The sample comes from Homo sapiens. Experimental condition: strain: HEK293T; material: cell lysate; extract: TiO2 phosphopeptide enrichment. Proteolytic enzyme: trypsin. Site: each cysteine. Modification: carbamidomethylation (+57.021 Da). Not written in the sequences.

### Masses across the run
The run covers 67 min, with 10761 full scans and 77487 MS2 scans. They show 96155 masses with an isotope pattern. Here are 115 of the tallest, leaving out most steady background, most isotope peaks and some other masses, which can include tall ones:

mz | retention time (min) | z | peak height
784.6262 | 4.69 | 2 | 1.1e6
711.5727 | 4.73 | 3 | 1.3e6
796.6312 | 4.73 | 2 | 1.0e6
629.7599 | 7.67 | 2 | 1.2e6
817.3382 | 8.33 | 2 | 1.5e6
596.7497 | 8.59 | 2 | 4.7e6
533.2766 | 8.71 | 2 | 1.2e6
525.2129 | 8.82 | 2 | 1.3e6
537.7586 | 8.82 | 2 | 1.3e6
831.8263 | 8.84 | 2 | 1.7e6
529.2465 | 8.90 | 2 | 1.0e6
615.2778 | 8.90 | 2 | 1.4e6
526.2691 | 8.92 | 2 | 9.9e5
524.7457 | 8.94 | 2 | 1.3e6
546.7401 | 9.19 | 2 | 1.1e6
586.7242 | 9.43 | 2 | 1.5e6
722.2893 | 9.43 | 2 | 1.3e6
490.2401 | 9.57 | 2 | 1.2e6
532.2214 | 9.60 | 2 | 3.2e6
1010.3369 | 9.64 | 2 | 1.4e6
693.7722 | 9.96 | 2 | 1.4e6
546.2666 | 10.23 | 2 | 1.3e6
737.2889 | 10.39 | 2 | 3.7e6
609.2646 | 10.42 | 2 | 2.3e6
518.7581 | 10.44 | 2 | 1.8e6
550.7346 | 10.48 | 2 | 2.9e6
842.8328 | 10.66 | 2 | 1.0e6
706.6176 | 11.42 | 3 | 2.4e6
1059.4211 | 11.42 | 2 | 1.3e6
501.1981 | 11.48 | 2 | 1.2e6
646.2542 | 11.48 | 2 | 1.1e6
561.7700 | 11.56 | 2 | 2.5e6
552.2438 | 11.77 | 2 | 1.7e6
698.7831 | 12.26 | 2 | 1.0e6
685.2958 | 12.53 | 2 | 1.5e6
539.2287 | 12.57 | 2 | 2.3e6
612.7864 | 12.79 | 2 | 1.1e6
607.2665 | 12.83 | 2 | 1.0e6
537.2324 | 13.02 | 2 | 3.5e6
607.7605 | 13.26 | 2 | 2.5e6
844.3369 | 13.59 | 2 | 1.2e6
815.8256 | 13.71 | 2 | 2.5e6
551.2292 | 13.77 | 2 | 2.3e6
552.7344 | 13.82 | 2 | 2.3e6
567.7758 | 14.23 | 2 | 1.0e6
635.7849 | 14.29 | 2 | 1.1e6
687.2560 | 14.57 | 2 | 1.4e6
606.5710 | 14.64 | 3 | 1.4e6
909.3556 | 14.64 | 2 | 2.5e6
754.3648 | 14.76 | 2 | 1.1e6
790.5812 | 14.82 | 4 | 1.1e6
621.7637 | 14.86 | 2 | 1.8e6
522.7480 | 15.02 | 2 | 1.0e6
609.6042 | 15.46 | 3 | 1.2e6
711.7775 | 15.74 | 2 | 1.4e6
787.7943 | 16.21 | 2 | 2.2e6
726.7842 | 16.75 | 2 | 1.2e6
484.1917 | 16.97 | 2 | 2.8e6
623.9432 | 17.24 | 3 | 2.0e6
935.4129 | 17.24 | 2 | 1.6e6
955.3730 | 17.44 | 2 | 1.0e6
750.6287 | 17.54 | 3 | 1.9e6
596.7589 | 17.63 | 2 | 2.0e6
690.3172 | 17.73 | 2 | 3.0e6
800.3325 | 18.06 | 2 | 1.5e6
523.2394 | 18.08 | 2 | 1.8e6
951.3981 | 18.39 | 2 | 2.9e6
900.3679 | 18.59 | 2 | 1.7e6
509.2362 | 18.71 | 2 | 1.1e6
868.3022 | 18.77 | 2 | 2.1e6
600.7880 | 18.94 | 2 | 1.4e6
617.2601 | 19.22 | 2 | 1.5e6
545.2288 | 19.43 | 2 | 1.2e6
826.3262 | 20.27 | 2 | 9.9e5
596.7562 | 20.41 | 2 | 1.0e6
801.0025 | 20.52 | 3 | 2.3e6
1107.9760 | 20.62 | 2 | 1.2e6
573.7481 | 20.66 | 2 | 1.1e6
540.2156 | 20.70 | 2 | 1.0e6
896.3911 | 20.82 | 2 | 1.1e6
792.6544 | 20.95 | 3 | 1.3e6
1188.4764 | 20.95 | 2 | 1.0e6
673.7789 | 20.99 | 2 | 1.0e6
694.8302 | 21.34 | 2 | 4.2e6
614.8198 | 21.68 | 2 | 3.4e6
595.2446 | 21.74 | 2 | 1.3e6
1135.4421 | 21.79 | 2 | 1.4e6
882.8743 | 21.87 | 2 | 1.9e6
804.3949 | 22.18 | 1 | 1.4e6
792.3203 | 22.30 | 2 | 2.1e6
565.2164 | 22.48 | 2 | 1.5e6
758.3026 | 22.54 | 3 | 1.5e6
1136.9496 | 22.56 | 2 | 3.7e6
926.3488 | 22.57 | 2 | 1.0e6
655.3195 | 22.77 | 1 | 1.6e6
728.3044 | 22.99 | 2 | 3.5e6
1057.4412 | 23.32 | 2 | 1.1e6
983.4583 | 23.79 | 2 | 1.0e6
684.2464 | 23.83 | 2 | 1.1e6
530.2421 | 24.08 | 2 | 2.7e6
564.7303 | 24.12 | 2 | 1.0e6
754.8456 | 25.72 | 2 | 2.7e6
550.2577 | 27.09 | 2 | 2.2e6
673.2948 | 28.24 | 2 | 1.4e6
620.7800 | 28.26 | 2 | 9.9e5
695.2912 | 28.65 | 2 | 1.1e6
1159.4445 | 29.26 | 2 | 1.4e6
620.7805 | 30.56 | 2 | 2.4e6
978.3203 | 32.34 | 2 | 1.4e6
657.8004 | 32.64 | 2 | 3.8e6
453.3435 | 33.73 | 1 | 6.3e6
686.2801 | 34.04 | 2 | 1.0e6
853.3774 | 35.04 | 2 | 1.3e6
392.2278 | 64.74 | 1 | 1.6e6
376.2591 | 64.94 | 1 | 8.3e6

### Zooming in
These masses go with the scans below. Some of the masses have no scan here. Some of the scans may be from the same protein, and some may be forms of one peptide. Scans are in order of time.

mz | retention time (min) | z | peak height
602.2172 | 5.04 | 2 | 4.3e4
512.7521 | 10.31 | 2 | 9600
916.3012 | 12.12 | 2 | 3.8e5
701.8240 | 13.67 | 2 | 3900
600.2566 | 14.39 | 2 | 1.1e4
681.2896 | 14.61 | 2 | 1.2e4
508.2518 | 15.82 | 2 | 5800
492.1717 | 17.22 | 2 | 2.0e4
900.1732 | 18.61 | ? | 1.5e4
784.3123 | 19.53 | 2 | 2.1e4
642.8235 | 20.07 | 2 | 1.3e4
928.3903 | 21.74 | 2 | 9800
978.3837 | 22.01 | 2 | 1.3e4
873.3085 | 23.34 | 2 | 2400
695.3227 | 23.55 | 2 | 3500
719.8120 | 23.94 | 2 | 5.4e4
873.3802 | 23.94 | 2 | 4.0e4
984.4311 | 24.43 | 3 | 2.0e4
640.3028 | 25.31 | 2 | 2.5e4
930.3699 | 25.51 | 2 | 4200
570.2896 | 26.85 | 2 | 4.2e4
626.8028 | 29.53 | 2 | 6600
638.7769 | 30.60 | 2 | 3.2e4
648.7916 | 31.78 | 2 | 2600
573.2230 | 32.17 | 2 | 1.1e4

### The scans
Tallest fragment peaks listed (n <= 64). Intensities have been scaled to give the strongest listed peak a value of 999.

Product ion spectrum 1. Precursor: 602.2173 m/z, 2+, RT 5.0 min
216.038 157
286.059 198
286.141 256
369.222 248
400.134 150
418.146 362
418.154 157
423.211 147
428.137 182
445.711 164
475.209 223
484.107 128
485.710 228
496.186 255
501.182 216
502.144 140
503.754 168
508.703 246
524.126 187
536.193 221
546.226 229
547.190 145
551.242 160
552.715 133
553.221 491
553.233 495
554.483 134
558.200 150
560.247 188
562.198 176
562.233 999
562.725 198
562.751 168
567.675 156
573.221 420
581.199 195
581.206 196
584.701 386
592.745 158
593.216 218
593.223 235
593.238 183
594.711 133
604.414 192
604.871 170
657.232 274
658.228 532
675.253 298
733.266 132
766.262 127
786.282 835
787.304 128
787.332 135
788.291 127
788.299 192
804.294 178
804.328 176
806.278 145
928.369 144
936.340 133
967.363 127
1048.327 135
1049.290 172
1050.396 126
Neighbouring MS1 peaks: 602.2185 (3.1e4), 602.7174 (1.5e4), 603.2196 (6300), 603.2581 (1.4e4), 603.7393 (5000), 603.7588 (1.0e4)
Marked peaks:
418.146	y2+ +Y[Phospho]R
547.190	y3+ +E
675.253	y4+ +Q
804.294	y5+ +E
400.134	b2+ +Y[Phospho]R
657.232	b4+ +EQ
786.282	b5+ +E
658.228	y4-NH3+
216.038	a1+
501.182	a3+
553.221	precursor-H3PO4++
593.216	precursor-H2O++
Potential peptides: {"Y[Phospho]REQEY[Phospho]R": "almost certain"}

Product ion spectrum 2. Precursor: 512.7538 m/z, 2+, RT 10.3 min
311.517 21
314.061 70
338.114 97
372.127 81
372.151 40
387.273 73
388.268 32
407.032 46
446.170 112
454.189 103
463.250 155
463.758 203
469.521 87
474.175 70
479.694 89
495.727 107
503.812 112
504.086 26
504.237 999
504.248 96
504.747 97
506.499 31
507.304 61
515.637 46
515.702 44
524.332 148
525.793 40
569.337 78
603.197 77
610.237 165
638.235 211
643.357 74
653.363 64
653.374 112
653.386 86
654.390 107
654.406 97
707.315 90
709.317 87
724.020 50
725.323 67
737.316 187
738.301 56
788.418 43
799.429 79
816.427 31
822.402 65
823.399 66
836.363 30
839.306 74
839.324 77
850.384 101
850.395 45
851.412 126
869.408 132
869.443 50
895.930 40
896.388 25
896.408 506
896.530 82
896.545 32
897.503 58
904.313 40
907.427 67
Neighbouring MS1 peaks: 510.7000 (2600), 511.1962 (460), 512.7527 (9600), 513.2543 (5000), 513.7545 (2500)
Marked peaks:
387.273	y3+ +VIR
524.332	y4+ +H
653.374	y5+ +E
896.408	y6+ +Y[Phospho]
638.235	b4+
850.384	b6+ +VI
507.304	y4-NH3+
610.237	a4+
504.237	precursor-NH3++
Potential peptides: {"KY[Phospho]EHVIR": "almost certain"}

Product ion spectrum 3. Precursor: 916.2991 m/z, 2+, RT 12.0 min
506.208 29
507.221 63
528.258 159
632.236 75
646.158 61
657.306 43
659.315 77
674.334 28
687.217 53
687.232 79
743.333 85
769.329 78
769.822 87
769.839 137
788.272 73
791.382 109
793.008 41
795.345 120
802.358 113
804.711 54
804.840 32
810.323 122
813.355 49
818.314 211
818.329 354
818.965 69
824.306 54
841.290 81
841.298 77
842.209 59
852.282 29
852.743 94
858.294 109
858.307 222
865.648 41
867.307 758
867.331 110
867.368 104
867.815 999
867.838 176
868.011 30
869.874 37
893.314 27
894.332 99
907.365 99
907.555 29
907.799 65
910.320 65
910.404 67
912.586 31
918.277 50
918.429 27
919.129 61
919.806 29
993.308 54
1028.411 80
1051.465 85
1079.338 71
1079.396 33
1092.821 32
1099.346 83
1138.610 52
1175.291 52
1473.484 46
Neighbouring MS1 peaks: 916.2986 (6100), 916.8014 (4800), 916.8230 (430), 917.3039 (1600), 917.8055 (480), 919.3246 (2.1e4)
Marked peaks:
506.208	y4+
687.217	y5+ +T[Phospho]
841.298	y7+ +PG
1175.291	y9+ +S[Phospho]S[Phospho]
528.258	b4+
657.306	b5+ +E
824.306	b6+ +S[Phospho]
743.333	y7-H3PO4+
910.320	y8-H3PO4+
893.314	b7-H3PO4+
867.307	precursor-H3PO4++
907.799	precursor-NH3++
867.815	precursor-H3PO4++ isotope
Potential peptides: {"KFDHES[Phospho]S[Phospho]PGT[Phospho]DEDK": "more likely than not"}

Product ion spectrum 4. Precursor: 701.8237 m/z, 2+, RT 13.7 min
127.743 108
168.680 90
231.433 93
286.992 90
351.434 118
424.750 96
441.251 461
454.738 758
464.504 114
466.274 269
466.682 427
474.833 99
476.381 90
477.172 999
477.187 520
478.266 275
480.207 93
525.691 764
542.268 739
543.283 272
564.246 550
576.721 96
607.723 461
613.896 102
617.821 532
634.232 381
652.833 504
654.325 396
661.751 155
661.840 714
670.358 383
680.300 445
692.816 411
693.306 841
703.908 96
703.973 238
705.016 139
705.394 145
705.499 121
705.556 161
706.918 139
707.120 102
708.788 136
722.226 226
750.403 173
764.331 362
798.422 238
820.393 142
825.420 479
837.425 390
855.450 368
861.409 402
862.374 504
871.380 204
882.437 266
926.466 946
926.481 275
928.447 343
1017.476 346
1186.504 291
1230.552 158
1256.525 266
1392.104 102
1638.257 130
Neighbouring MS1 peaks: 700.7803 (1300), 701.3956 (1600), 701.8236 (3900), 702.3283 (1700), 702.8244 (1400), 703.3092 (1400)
Marked peaks:
477.172	y3+ +SY[Phospho]K
764.331	y6+ +SVT
1017.476	y8+ +RP
542.268	b5+
825.420	b8+ +PSV
926.466	b9+ +T
1256.525	b11+ +SY[Phospho]
454.738	b9-H2O++
652.833	precursor-H3PO4++
692.816	precursor-H2O++
693.306	precursor-NH3++
Potential peptides: {"AGQERPSVTSY[Phospho]K": "almost certain"}

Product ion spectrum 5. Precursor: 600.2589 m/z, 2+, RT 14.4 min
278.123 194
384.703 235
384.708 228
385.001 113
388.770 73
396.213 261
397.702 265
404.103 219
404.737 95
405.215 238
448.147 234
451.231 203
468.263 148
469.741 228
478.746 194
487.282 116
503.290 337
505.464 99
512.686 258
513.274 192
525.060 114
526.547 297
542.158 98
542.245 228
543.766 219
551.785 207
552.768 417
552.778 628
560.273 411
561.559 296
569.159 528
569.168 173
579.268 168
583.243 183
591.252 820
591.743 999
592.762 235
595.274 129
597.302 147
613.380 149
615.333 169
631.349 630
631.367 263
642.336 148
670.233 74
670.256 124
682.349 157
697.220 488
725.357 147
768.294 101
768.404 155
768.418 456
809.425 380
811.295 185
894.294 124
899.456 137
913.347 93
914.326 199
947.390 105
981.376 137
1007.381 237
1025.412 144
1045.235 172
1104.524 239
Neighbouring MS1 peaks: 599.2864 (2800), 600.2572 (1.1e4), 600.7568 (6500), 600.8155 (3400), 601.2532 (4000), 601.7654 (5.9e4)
Marked peaks:
503.290	y4+
631.349	y5+ +Q
768.418	y6+ +H
384.708	y6++
899.456	y7+ +M
478.746	y8++ +G
569.159	b4+
697.220	b5+ +Q
469.741	y8-H2O++
894.294	b7-H2O+
448.147	b7-NH3++
1007.381	b8-H2O+
404.103	a3+
591.252	precursor-H2O++
591.743	precursor-NH3++
Potential peptides: {"Y[Phospho]GMHQNTLR": "almost certain"}

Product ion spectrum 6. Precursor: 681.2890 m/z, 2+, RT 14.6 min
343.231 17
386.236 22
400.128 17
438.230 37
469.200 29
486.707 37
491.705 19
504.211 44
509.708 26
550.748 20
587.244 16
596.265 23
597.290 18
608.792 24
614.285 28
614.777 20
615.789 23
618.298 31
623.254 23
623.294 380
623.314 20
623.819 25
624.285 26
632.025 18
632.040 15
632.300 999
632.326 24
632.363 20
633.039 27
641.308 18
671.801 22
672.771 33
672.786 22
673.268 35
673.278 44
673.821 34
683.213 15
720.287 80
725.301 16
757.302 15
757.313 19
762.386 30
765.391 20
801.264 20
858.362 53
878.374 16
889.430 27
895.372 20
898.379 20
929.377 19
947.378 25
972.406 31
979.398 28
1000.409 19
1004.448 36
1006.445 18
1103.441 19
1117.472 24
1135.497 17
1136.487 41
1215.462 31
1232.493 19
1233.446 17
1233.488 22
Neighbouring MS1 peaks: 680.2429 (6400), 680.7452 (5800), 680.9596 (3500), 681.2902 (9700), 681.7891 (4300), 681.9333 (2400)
Marked peaks:
757.313	y7+
858.362	y8+ +T
504.211	b4+
720.287	b6+ +TD
1215.462	b11+
386.236	y4-H3PO4+
889.430	y9-H3PO4+
1004.448	y10-H3PO4+
1135.497	y11-H3PO4+
947.378	b9-H3PO4+
509.708	b10-H3PO4++
632.300	precursor-H3PO4++
672.771	precursor-NH3++
673.268	precursor-NH3++ isotope
673.278	precursor-NH3++ isotope
Potential peptides: {"KMDETDASS[Phospho]AVK": "more likely than not", "KMDETDAS[Phospho]SAVK": "less likely"}
Localization is not certain.

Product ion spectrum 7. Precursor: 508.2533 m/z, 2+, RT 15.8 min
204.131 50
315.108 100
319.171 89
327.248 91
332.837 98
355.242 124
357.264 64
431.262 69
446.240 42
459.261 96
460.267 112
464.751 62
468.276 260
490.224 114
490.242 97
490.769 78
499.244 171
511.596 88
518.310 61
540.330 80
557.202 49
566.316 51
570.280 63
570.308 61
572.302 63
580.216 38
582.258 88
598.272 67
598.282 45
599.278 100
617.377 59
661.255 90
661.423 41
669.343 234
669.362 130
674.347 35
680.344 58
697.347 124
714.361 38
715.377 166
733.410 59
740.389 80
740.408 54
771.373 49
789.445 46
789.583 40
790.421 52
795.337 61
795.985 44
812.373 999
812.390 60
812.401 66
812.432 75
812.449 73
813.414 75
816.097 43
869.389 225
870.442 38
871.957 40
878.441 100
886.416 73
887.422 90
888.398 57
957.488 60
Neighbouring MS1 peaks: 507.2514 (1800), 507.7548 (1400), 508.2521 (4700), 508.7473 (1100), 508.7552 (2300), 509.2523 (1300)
Marked peaks:
204.131	y2+ +GK
661.255	y5+ +Y[Phospho]VD
355.242	b3+ +RVV
598.272	b4+ +Y[Phospho]
697.347	b5+ +V
812.373	b6+ +D
869.389	b7+ +G
795.337	b6-NH3+
327.248	a3+
570.280	a4+
669.343	a5+
459.261	precursor-H3PO4++
499.244	precursor-H2O++
557.202	int(VY[Phospho]VD)
Potential peptides: {"RVVY[Phospho]VDGK": "almost certain"}

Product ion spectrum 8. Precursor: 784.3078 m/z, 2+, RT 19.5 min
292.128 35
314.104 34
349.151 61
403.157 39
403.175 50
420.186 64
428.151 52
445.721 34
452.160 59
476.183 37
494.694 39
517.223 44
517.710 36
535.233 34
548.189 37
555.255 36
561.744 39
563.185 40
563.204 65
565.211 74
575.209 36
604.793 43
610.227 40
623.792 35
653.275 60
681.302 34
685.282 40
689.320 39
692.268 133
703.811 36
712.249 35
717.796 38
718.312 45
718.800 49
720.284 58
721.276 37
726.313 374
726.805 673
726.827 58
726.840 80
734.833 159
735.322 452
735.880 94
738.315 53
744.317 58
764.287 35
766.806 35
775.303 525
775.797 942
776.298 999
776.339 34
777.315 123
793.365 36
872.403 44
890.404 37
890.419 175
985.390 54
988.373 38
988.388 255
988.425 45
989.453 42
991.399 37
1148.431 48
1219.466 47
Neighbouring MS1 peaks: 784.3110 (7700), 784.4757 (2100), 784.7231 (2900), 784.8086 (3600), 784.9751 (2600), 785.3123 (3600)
Marked peaks:
428.151	y3+ +NS[Phospho]K
565.211	y4+ +H
988.388	y7+ +PYY
494.694	y7++
1148.431	y8+ +C
1219.466	y9+ +A
610.227	y9++
720.284	y11++ +GY
349.151	b3+ +QGY
420.186	b4+ +A
548.189	y4-NH3+
793.365	y6-H3PO4+
890.419	y7-H3PO4+
403.157	b4-NH3+
563.185	b5-NH3+
985.390	b8-H2O+
735.322	precursor-H3PO4++
775.303	precursor-H2O++
775.797	precursor-NH3++
292.128	int(GYA)
452.160	int(GYAC)
776.298	precursor-NH3++ isotope
Potential peptides: {"QGYACPYYHNS[Phospho]K": "almost certain"}

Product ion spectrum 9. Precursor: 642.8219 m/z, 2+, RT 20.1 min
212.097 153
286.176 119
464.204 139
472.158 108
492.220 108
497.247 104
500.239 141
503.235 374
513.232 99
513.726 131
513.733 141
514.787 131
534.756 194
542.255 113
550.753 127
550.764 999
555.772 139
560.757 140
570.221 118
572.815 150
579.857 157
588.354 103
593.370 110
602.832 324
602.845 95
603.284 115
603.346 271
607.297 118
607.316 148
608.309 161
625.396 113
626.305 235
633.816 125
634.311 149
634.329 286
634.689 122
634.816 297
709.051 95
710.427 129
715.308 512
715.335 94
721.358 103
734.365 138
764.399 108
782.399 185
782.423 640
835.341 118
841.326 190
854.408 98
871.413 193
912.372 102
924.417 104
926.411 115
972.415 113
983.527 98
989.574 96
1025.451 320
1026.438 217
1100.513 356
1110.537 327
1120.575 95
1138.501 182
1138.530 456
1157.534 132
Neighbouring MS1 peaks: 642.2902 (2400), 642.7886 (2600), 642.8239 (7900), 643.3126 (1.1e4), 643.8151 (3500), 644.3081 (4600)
Marked peaks:
503.235	y3+ +Y[Phospho]IK
715.308	y5+ +PD
871.413	y6+ +R
500.239	y7++ +Q
1100.513	y8+ +T
550.764	y8++
607.297	y9++ +L
286.176	b3+ +ALT
782.423	b7+
1025.451	b8+ +Y[Phospho]
513.232	b8++
1138.530	b9+ +I
542.255	y8-NH3++
764.399	b7-H2O+
560.757	b9-H2O++
1110.537	a9+
633.816	precursor-H2O++
634.311	precursor-NH3++
497.247	int(QRPD)
Potential peptides: {"ALTQRPDY[Phospho]IK": "almost certain"}

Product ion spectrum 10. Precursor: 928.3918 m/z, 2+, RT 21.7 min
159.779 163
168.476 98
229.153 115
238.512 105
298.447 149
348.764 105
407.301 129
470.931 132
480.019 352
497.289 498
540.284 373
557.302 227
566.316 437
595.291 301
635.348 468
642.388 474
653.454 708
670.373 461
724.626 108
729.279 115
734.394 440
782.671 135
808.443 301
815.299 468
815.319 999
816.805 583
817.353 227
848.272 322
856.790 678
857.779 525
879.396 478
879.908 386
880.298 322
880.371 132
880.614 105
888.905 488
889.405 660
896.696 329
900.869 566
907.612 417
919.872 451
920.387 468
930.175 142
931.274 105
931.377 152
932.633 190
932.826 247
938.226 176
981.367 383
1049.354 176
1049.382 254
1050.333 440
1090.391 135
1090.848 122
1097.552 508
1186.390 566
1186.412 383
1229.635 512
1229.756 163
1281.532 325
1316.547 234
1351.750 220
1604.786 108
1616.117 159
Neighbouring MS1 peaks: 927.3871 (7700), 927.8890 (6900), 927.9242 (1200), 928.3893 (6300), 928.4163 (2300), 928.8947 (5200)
Marked peaks:
848.272	y5+
1049.354	y7+ +SN
1186.390	y8+ +H
815.299	y12++
557.302	b5+
670.373	b6+ +I
642.388	a6+
879.396	precursor-H3PO4++
919.872	precursor-NH3++
Potential peptides: {"LISQDIHSNTY[Phospho]NY[Phospho]K": "highly likely"}

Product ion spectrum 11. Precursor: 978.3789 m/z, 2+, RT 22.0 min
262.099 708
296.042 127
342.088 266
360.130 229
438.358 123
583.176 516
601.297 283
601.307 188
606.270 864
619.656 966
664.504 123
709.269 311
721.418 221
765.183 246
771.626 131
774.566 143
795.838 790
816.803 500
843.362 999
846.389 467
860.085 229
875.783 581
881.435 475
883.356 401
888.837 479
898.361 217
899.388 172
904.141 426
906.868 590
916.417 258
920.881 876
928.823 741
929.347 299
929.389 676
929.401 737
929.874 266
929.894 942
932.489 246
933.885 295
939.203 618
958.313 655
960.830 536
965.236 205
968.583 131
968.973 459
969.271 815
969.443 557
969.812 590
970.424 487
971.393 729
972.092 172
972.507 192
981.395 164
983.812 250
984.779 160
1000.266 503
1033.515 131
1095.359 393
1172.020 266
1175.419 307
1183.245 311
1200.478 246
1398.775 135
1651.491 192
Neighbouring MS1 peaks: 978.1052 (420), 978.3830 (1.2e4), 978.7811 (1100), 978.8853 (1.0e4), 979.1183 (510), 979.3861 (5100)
Marked peaks: nothing assigned
Potential peptides: none found

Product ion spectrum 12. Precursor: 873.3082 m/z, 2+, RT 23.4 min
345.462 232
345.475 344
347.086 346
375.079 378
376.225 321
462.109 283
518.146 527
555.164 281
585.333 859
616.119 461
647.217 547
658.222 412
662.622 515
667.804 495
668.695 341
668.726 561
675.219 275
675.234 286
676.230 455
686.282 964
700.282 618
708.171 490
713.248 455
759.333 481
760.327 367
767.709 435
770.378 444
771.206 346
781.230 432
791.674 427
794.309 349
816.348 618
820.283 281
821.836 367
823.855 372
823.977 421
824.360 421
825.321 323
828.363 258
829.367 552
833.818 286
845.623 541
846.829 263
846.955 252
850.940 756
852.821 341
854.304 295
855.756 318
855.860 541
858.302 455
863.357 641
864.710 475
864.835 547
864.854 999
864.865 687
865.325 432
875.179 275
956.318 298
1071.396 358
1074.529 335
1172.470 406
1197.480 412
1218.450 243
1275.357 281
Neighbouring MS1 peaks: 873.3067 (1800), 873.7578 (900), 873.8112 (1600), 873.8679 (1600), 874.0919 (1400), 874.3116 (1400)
Marked peaks:
585.333	y5+
828.363	y6+ +Y[Phospho]
1071.396	y7+ +Y[Phospho]
686.282	y10++ +SNV
375.079	b2+ +MY[Phospho]
462.109	b3+ +S
675.219	b5+ +NV
347.086	a2+
Potential peptides: {"MY[Phospho]SNVY[Phospho]Y[Phospho]HITSK": "about even", "MYS[Phospho]NVY[Phospho]Y[Phospho]HITSK": "less likely"}
Localization is not certain.

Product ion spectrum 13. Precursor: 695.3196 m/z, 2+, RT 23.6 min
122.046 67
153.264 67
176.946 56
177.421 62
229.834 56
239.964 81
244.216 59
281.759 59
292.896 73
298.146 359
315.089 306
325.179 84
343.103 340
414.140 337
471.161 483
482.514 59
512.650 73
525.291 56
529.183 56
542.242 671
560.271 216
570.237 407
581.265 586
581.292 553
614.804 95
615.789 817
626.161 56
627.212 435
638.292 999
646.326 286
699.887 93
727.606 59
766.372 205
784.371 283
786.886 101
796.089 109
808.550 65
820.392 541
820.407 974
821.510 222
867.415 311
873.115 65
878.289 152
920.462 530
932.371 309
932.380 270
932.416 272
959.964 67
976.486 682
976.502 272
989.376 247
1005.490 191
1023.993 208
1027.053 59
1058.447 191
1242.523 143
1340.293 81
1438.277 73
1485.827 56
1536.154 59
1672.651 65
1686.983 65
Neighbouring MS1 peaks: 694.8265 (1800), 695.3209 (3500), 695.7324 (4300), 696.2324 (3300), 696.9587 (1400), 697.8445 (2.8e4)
Marked peaks:
820.392	y7+
976.486	y9+ +GV
343.103	b2+ +Y[Phospho]V
414.140	b3+ +A
471.161	b4+ +G
646.326	precursor-H3PO4++
Potential peptides: {"Y[Phospho]VAGVSQAMQQK": "highly likely"}

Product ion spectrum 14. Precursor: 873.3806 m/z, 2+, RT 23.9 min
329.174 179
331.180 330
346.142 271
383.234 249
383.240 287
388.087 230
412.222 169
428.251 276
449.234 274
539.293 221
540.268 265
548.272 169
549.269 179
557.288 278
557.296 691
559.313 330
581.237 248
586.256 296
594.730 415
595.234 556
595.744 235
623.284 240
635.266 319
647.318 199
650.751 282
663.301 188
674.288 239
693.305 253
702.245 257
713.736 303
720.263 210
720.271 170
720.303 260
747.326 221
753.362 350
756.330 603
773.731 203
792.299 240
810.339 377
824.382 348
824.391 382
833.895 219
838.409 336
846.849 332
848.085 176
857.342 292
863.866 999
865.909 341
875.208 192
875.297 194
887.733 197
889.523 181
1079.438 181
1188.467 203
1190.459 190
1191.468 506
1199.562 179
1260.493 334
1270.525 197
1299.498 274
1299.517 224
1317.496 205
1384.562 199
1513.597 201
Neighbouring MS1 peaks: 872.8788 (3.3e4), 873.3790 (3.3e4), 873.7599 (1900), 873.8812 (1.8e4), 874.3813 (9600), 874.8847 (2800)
Marked peaks:
548.272	y5+
756.330	y12++
720.263	b5+
635.266	b10++
1384.562	b11+ +D
747.326	y12-H2O++
346.142	b3-H2O+
702.245	b5-H2O+
824.391	precursor-H3PO4++
Potential peptides: {"FSEIY[Phospho]HNINADQSK": "more likely than not"}

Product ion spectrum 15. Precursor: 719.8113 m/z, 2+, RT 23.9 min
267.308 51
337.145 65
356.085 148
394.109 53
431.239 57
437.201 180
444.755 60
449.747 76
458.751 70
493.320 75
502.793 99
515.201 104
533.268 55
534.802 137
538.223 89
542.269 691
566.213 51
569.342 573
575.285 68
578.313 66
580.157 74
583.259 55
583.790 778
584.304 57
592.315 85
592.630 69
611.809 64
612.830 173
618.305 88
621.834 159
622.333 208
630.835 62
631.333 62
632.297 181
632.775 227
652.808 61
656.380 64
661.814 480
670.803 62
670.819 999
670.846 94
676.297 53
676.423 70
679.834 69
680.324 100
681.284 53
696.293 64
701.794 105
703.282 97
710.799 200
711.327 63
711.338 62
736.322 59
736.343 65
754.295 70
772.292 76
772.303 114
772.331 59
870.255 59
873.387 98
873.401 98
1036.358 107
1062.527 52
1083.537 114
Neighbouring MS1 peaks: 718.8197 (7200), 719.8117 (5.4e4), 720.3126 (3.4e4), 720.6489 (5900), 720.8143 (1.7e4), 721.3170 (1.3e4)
Marked peaks:
569.342	y5+
736.343	y6+ +S[Phospho]
873.401	y7+ +H
437.201	y7++
1083.537	y9+ +PL
542.269	y9++
632.775	y10++ +T[Phospho]
676.297	y11++ +S
356.085	b3+ +SST[Phospho]
566.213	b5+ +PL
703.282	b6+ +H
444.755	y8-H3PO4++
533.268	y9-H2O++
583.790	y10-H3PO4++
772.303	b7-H3PO4+
1036.358	b9-H2O+
670.819	precursor-H3PO4++
710.799	precursor-H2O++
515.201	int(PLHS[Phospho])
Potential peptides: {"SST[Phospho]PLHS[Phospho]PSPIR": "almost certain"}

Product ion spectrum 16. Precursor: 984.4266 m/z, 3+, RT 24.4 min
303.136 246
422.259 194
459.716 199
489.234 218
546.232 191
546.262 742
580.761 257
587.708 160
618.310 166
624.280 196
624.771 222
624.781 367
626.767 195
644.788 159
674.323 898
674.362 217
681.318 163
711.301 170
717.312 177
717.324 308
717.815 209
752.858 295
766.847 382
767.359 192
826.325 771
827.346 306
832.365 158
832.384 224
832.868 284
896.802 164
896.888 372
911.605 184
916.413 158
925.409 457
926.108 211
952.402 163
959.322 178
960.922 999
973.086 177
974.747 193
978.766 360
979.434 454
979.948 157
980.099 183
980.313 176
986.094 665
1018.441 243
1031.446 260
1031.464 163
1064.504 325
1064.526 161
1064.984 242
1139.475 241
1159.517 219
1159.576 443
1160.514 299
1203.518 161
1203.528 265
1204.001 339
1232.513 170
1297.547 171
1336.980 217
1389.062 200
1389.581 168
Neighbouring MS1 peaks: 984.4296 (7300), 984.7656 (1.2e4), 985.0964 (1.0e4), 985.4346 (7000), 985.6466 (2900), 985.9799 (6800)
Marked peaks:
489.234	y4+
546.262	y5+ +G
674.323	y7+ +GA
916.413	y9+ +NQ
1031.446	y10+ +D
1159.517	y12+ +GA
644.788	y13++ +E
826.325	b6+
624.280	b10++
717.312	b12++ +GE
766.847	b13++ +V
832.365	b14++ +M
896.888	b15++ +E
925.409	b16++ +G
960.922	b17++ +A
1018.441	b18++ +D
1139.475	b20++ +NQ
1203.518	b22++ +GA
1389.062	b26++
1389.581	y26-NH3++
952.402	b17-NH3++
978.766	precursor-NH3+++
717.815	b12++ isotope
832.868	b14++ isotope
1160.514	y12+ isotope
Potential peptides: {"RPQY[Phospho]SNPPVQGEVMEGADNQGAGEQGR": "almost certain"}

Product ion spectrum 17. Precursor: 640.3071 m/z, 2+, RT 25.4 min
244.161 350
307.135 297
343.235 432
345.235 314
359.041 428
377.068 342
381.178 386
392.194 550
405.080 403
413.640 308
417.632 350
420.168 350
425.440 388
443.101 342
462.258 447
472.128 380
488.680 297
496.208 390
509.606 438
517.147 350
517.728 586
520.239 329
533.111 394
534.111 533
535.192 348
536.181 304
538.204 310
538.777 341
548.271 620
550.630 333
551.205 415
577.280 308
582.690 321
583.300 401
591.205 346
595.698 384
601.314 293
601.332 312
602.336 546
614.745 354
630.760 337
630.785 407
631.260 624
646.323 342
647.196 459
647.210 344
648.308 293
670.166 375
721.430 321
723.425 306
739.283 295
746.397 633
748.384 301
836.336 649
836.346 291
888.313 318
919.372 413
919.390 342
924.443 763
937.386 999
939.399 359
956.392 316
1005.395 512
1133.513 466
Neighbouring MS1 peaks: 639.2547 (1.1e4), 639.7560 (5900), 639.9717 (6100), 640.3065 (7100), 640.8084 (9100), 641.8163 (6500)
Marked peaks:
343.235	y3+ +PVK
836.336	b7+
937.386	b8+ +T
517.728	b9++ +P
1133.513	b10+ +V
919.372	b8-H2O+
Potential peptides: {"GAIDHY[Phospho]VTPVK": "highly likely"}

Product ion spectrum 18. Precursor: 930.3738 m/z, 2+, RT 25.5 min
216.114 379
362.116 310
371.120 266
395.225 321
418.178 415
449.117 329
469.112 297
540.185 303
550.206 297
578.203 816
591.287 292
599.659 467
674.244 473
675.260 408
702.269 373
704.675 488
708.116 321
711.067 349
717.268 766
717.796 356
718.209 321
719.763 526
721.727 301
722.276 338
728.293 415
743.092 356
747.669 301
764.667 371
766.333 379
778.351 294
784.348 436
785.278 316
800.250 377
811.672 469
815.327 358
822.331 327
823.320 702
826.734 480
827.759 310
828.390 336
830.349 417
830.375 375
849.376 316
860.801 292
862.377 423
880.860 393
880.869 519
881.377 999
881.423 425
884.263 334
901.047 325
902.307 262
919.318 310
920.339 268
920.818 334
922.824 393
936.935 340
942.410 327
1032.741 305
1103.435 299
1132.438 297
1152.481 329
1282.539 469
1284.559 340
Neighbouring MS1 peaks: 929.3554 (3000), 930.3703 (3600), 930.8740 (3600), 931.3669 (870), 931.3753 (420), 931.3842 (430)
Marked peaks:
728.293	y6+
1282.539	y11+
418.178	b4+
578.203	b5+ +C
675.260	b6+ +P
919.318	b8+ +DE
1132.438	b10+ +NV
902.307	b8-NH3+
550.206	a5+
881.377	precursor-H3PO4++
Potential peptides: {"SQMACPDENVSS[Phospho]GELR": "about even", "SQMACPDENVS[Phospho]SGELR": "less likely"}
Localization is not certain.

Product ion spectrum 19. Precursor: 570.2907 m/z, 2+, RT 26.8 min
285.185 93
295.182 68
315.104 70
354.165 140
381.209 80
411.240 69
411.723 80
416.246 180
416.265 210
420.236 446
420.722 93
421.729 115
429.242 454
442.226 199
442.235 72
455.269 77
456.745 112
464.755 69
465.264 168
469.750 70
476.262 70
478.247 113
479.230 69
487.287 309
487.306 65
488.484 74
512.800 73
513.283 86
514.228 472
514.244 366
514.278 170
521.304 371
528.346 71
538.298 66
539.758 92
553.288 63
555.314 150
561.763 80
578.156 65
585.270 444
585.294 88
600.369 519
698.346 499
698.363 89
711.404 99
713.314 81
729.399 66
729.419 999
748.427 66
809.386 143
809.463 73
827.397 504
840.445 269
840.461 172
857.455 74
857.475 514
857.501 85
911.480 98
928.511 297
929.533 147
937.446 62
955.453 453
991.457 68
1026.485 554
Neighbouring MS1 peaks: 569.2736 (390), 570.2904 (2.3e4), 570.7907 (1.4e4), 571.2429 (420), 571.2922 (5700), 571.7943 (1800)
Marked peaks:
514.228	y4+
585.270	y5+ +A
698.346	y6+ +I
827.397	y7+ +E
955.453	y8+ +Q
1026.485	y9+ +A
442.226	b4+
555.314	b5+ +I
416.246	y4-H3PO4+
487.287	y5-H3PO4+
600.369	y6-H3PO4+
729.419	y7-H3PO4+
809.386	y7-H2O+
857.475	y8-H3PO4+
937.446	y8-H2O+
429.242	y8-H3PO4++
928.511	y9-H3PO4+
464.755	y9-H3PO4++
295.182	b3-H2O+
521.304	precursor-H3PO4++
Potential peptides: {"IAQEIASLS[Phospho]K": "highly likely", "IAQEIAS[Phospho]LSK": "less likely"}
Localization is not certain.

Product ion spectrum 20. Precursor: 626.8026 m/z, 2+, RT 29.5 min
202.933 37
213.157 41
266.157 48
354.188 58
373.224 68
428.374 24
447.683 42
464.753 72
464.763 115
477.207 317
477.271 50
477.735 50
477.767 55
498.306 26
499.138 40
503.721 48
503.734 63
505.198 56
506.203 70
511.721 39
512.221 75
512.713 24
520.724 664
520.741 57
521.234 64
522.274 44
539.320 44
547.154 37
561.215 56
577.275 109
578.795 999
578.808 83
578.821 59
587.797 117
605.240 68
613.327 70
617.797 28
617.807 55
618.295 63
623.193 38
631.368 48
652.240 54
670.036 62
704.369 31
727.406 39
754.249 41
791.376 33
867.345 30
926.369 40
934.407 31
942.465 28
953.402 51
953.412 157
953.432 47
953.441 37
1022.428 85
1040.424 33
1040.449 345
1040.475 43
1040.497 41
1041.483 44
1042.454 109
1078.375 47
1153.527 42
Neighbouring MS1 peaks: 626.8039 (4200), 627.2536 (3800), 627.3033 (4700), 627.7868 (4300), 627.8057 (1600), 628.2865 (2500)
Marked peaks:
498.306	y4+
613.327	y5+ +D
953.412	y7+ +PY[Phospho]
477.207	y7++
1040.449	y8+ +S
520.724	y8++
1153.527	y9+ +L
577.275	y9++
213.157	b2+ +VL
1022.428	y8-H2O+
511.721	y8-H2O++
512.221	y8-NH3++
617.797	precursor-H2O++
618.295	precursor-NH3++
Potential peptides: {"VLSPY[Phospho]DLTHK": "almost certain"}

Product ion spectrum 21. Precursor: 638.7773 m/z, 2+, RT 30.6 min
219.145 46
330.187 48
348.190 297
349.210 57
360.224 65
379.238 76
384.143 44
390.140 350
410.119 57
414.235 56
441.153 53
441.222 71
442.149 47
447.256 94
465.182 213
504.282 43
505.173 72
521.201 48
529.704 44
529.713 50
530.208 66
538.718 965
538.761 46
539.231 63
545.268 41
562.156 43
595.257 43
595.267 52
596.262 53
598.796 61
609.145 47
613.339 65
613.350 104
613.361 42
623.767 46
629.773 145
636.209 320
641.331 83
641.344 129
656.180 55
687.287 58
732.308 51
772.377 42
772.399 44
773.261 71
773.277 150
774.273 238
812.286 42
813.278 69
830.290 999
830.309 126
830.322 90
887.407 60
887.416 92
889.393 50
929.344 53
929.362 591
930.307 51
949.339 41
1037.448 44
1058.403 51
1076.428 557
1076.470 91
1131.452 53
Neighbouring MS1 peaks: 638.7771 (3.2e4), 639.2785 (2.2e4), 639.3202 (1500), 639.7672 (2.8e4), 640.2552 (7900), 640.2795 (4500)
Marked peaks:
390.140	y2+ +Y[Phospho]K
505.173	y3+ +D
636.209	y4+ +M
773.261	y5+ +H
830.290	y6+ +G
929.362	y7+ +V
465.182	y7++
1076.428	y8+ +F
538.718	y8++
595.257	y9++ +L
348.190	b3+ +SLF
447.256	b4+ +V
504.282	b5+ +G
641.344	b6+ +H
772.377	b7+ +M
887.407	b8+ +D
812.286	y6-H2O+
813.278	y6-NH3+
1058.403	y8-H2O+
529.713	y8-H2O++
530.208	y8-NH3++
330.187	b3-H2O+
629.773	precursor-H2O++
441.153	int(GHMD)
441.222	int(FVGH)
Potential peptides: {"SLFVGHMDY[Phospho]K": "almost certain"}

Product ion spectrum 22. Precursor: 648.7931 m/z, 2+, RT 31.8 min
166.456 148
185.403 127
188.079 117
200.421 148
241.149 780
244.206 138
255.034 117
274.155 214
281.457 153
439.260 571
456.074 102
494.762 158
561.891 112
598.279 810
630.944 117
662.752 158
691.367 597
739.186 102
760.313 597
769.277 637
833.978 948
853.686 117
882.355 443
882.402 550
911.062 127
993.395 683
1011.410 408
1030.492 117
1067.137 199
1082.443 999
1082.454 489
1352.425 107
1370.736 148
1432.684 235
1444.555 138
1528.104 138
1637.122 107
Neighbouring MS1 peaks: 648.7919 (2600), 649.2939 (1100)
Marked peaks:
769.277	y5+
882.355	y6+ +L
1011.410	y7+ +E
1082.443	y8+ +A
598.279	y9++ +L
691.367	b6+
993.395	y7-H2O+
Potential peptides: {"TLAELYTY[Phospho]DK": "more likely than not", "TLAELY[Phospho]TYDK": "less likely"}
Localization is not certain.

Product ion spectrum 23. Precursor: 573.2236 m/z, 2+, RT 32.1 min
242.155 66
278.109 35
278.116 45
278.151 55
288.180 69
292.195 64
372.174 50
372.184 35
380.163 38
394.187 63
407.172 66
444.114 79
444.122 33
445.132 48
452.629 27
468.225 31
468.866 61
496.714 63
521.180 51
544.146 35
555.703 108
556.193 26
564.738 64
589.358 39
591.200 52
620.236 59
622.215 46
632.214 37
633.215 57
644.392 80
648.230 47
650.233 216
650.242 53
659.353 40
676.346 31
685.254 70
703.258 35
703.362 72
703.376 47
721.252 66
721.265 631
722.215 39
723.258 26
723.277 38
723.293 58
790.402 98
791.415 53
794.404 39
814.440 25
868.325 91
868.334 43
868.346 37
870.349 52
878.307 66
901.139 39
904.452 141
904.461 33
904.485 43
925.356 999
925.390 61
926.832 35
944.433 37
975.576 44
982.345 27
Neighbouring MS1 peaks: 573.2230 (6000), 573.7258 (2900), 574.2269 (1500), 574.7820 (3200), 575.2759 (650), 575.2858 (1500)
Marked peaks:
278.151	y2+ +MK
521.180	y3+ +Y[Phospho]
650.233	y4+ +E
721.265	y5+ +A
868.334	y6+ +F
925.356	y7+ +G
278.116	b3+ +GYG
632.214	y4-H2O+
703.258	y5-H2O+
407.172	b4-H2O+
444.122	int(AEY[Phospho])
Potential peptides: {"GYGFAEY[Phospho]MK": "almost certain"}

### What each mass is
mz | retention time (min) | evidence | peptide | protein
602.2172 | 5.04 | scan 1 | Y[Phospho]REQEY[Phospho]R | PPIG
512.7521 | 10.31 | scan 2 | KY[Phospho]EHVIR | SRCAP
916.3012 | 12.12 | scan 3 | KFDHES[Phospho]S[Phospho]PGT[Phospho]DEDK (uncertain) | PPIG, if the peptide is right
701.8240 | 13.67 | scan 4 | AGQERPSVTSY[Phospho]K | ANAPC7
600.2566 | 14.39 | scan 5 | Y[Phospho]GMHQNTLR | NMD3
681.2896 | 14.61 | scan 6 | KMDETDASS[Phospho]AVK (site uncertain) | TARDBP
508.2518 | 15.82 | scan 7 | RVVY[Phospho]VDGK | FAIM
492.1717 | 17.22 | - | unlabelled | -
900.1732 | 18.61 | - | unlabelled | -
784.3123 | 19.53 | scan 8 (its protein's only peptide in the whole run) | QGYACPYYHNS[Phospho]K | UNK (rests on one peptide)
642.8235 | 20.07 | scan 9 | ALTQRPDY[Phospho]IK | ANAPC7
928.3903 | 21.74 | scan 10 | LISQDIHSNTY[Phospho]NY[Phospho]K | NMD3
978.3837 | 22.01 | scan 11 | unlabelled | -
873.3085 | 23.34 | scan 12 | MY[Phospho]SNVY[Phospho]Y[Phospho]HITSK (only a guess) | CHAMP1, if the peptide is right
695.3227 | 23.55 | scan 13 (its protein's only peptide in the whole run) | Y[Phospho]VAGVSQAMQQK | GARRE1 (rests on one peptide)
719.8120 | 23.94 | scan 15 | SST[Phospho]PLHS[Phospho]PSPIR | BAG3
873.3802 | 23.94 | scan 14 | FSEIY[Phospho]HNINADQSK (uncertain) | ARNT, if the peptide is right
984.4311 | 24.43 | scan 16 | RPQY[Phospho]SNPPVQGEVMEGADNQGAGEQGR | YBX1
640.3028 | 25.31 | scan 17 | GAIDHY[Phospho]VTPVK | MRPL16
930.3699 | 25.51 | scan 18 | SQMACPDENVSS[Phospho]GELR (site uncertain) | CDK5RAP2
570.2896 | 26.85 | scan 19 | IAQEIASLS[Phospho]K (site uncertain) | RALBP1
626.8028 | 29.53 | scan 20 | VLSPY[Phospho]DLTHK | MRPL16
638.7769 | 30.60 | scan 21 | SLFVGHMDY[Phospho]K | GTPBP4
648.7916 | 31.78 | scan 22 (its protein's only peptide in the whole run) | TLAELYTY[Phospho]DK (site uncertain) | VPS41 (rests on one peptide)
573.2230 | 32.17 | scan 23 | GYGFAEY[Phospho]MK | RAVER1 (or a close relative)

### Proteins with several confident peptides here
- Scans 4 and 9: 2 peptides of Anaphase-promoting complex subunit 7 (ANAPC7, Q9UJX3). These scans cover residues 148-159 and 434-443 of its 565 residues.
- Scans 5 and 10: 2 peptides of 60S ribosomal export protein NMD3 (NMD3, Q96D46). These scans cover residues 179-187 and 226-239 of its 503 residues.
- Scans 17 and 20: 2 peptides of Large ribosomal subunit protein uL16m (MRPL16, Q9NX20). These scans cover residues 145-155 and 229-238 of its 251 residues.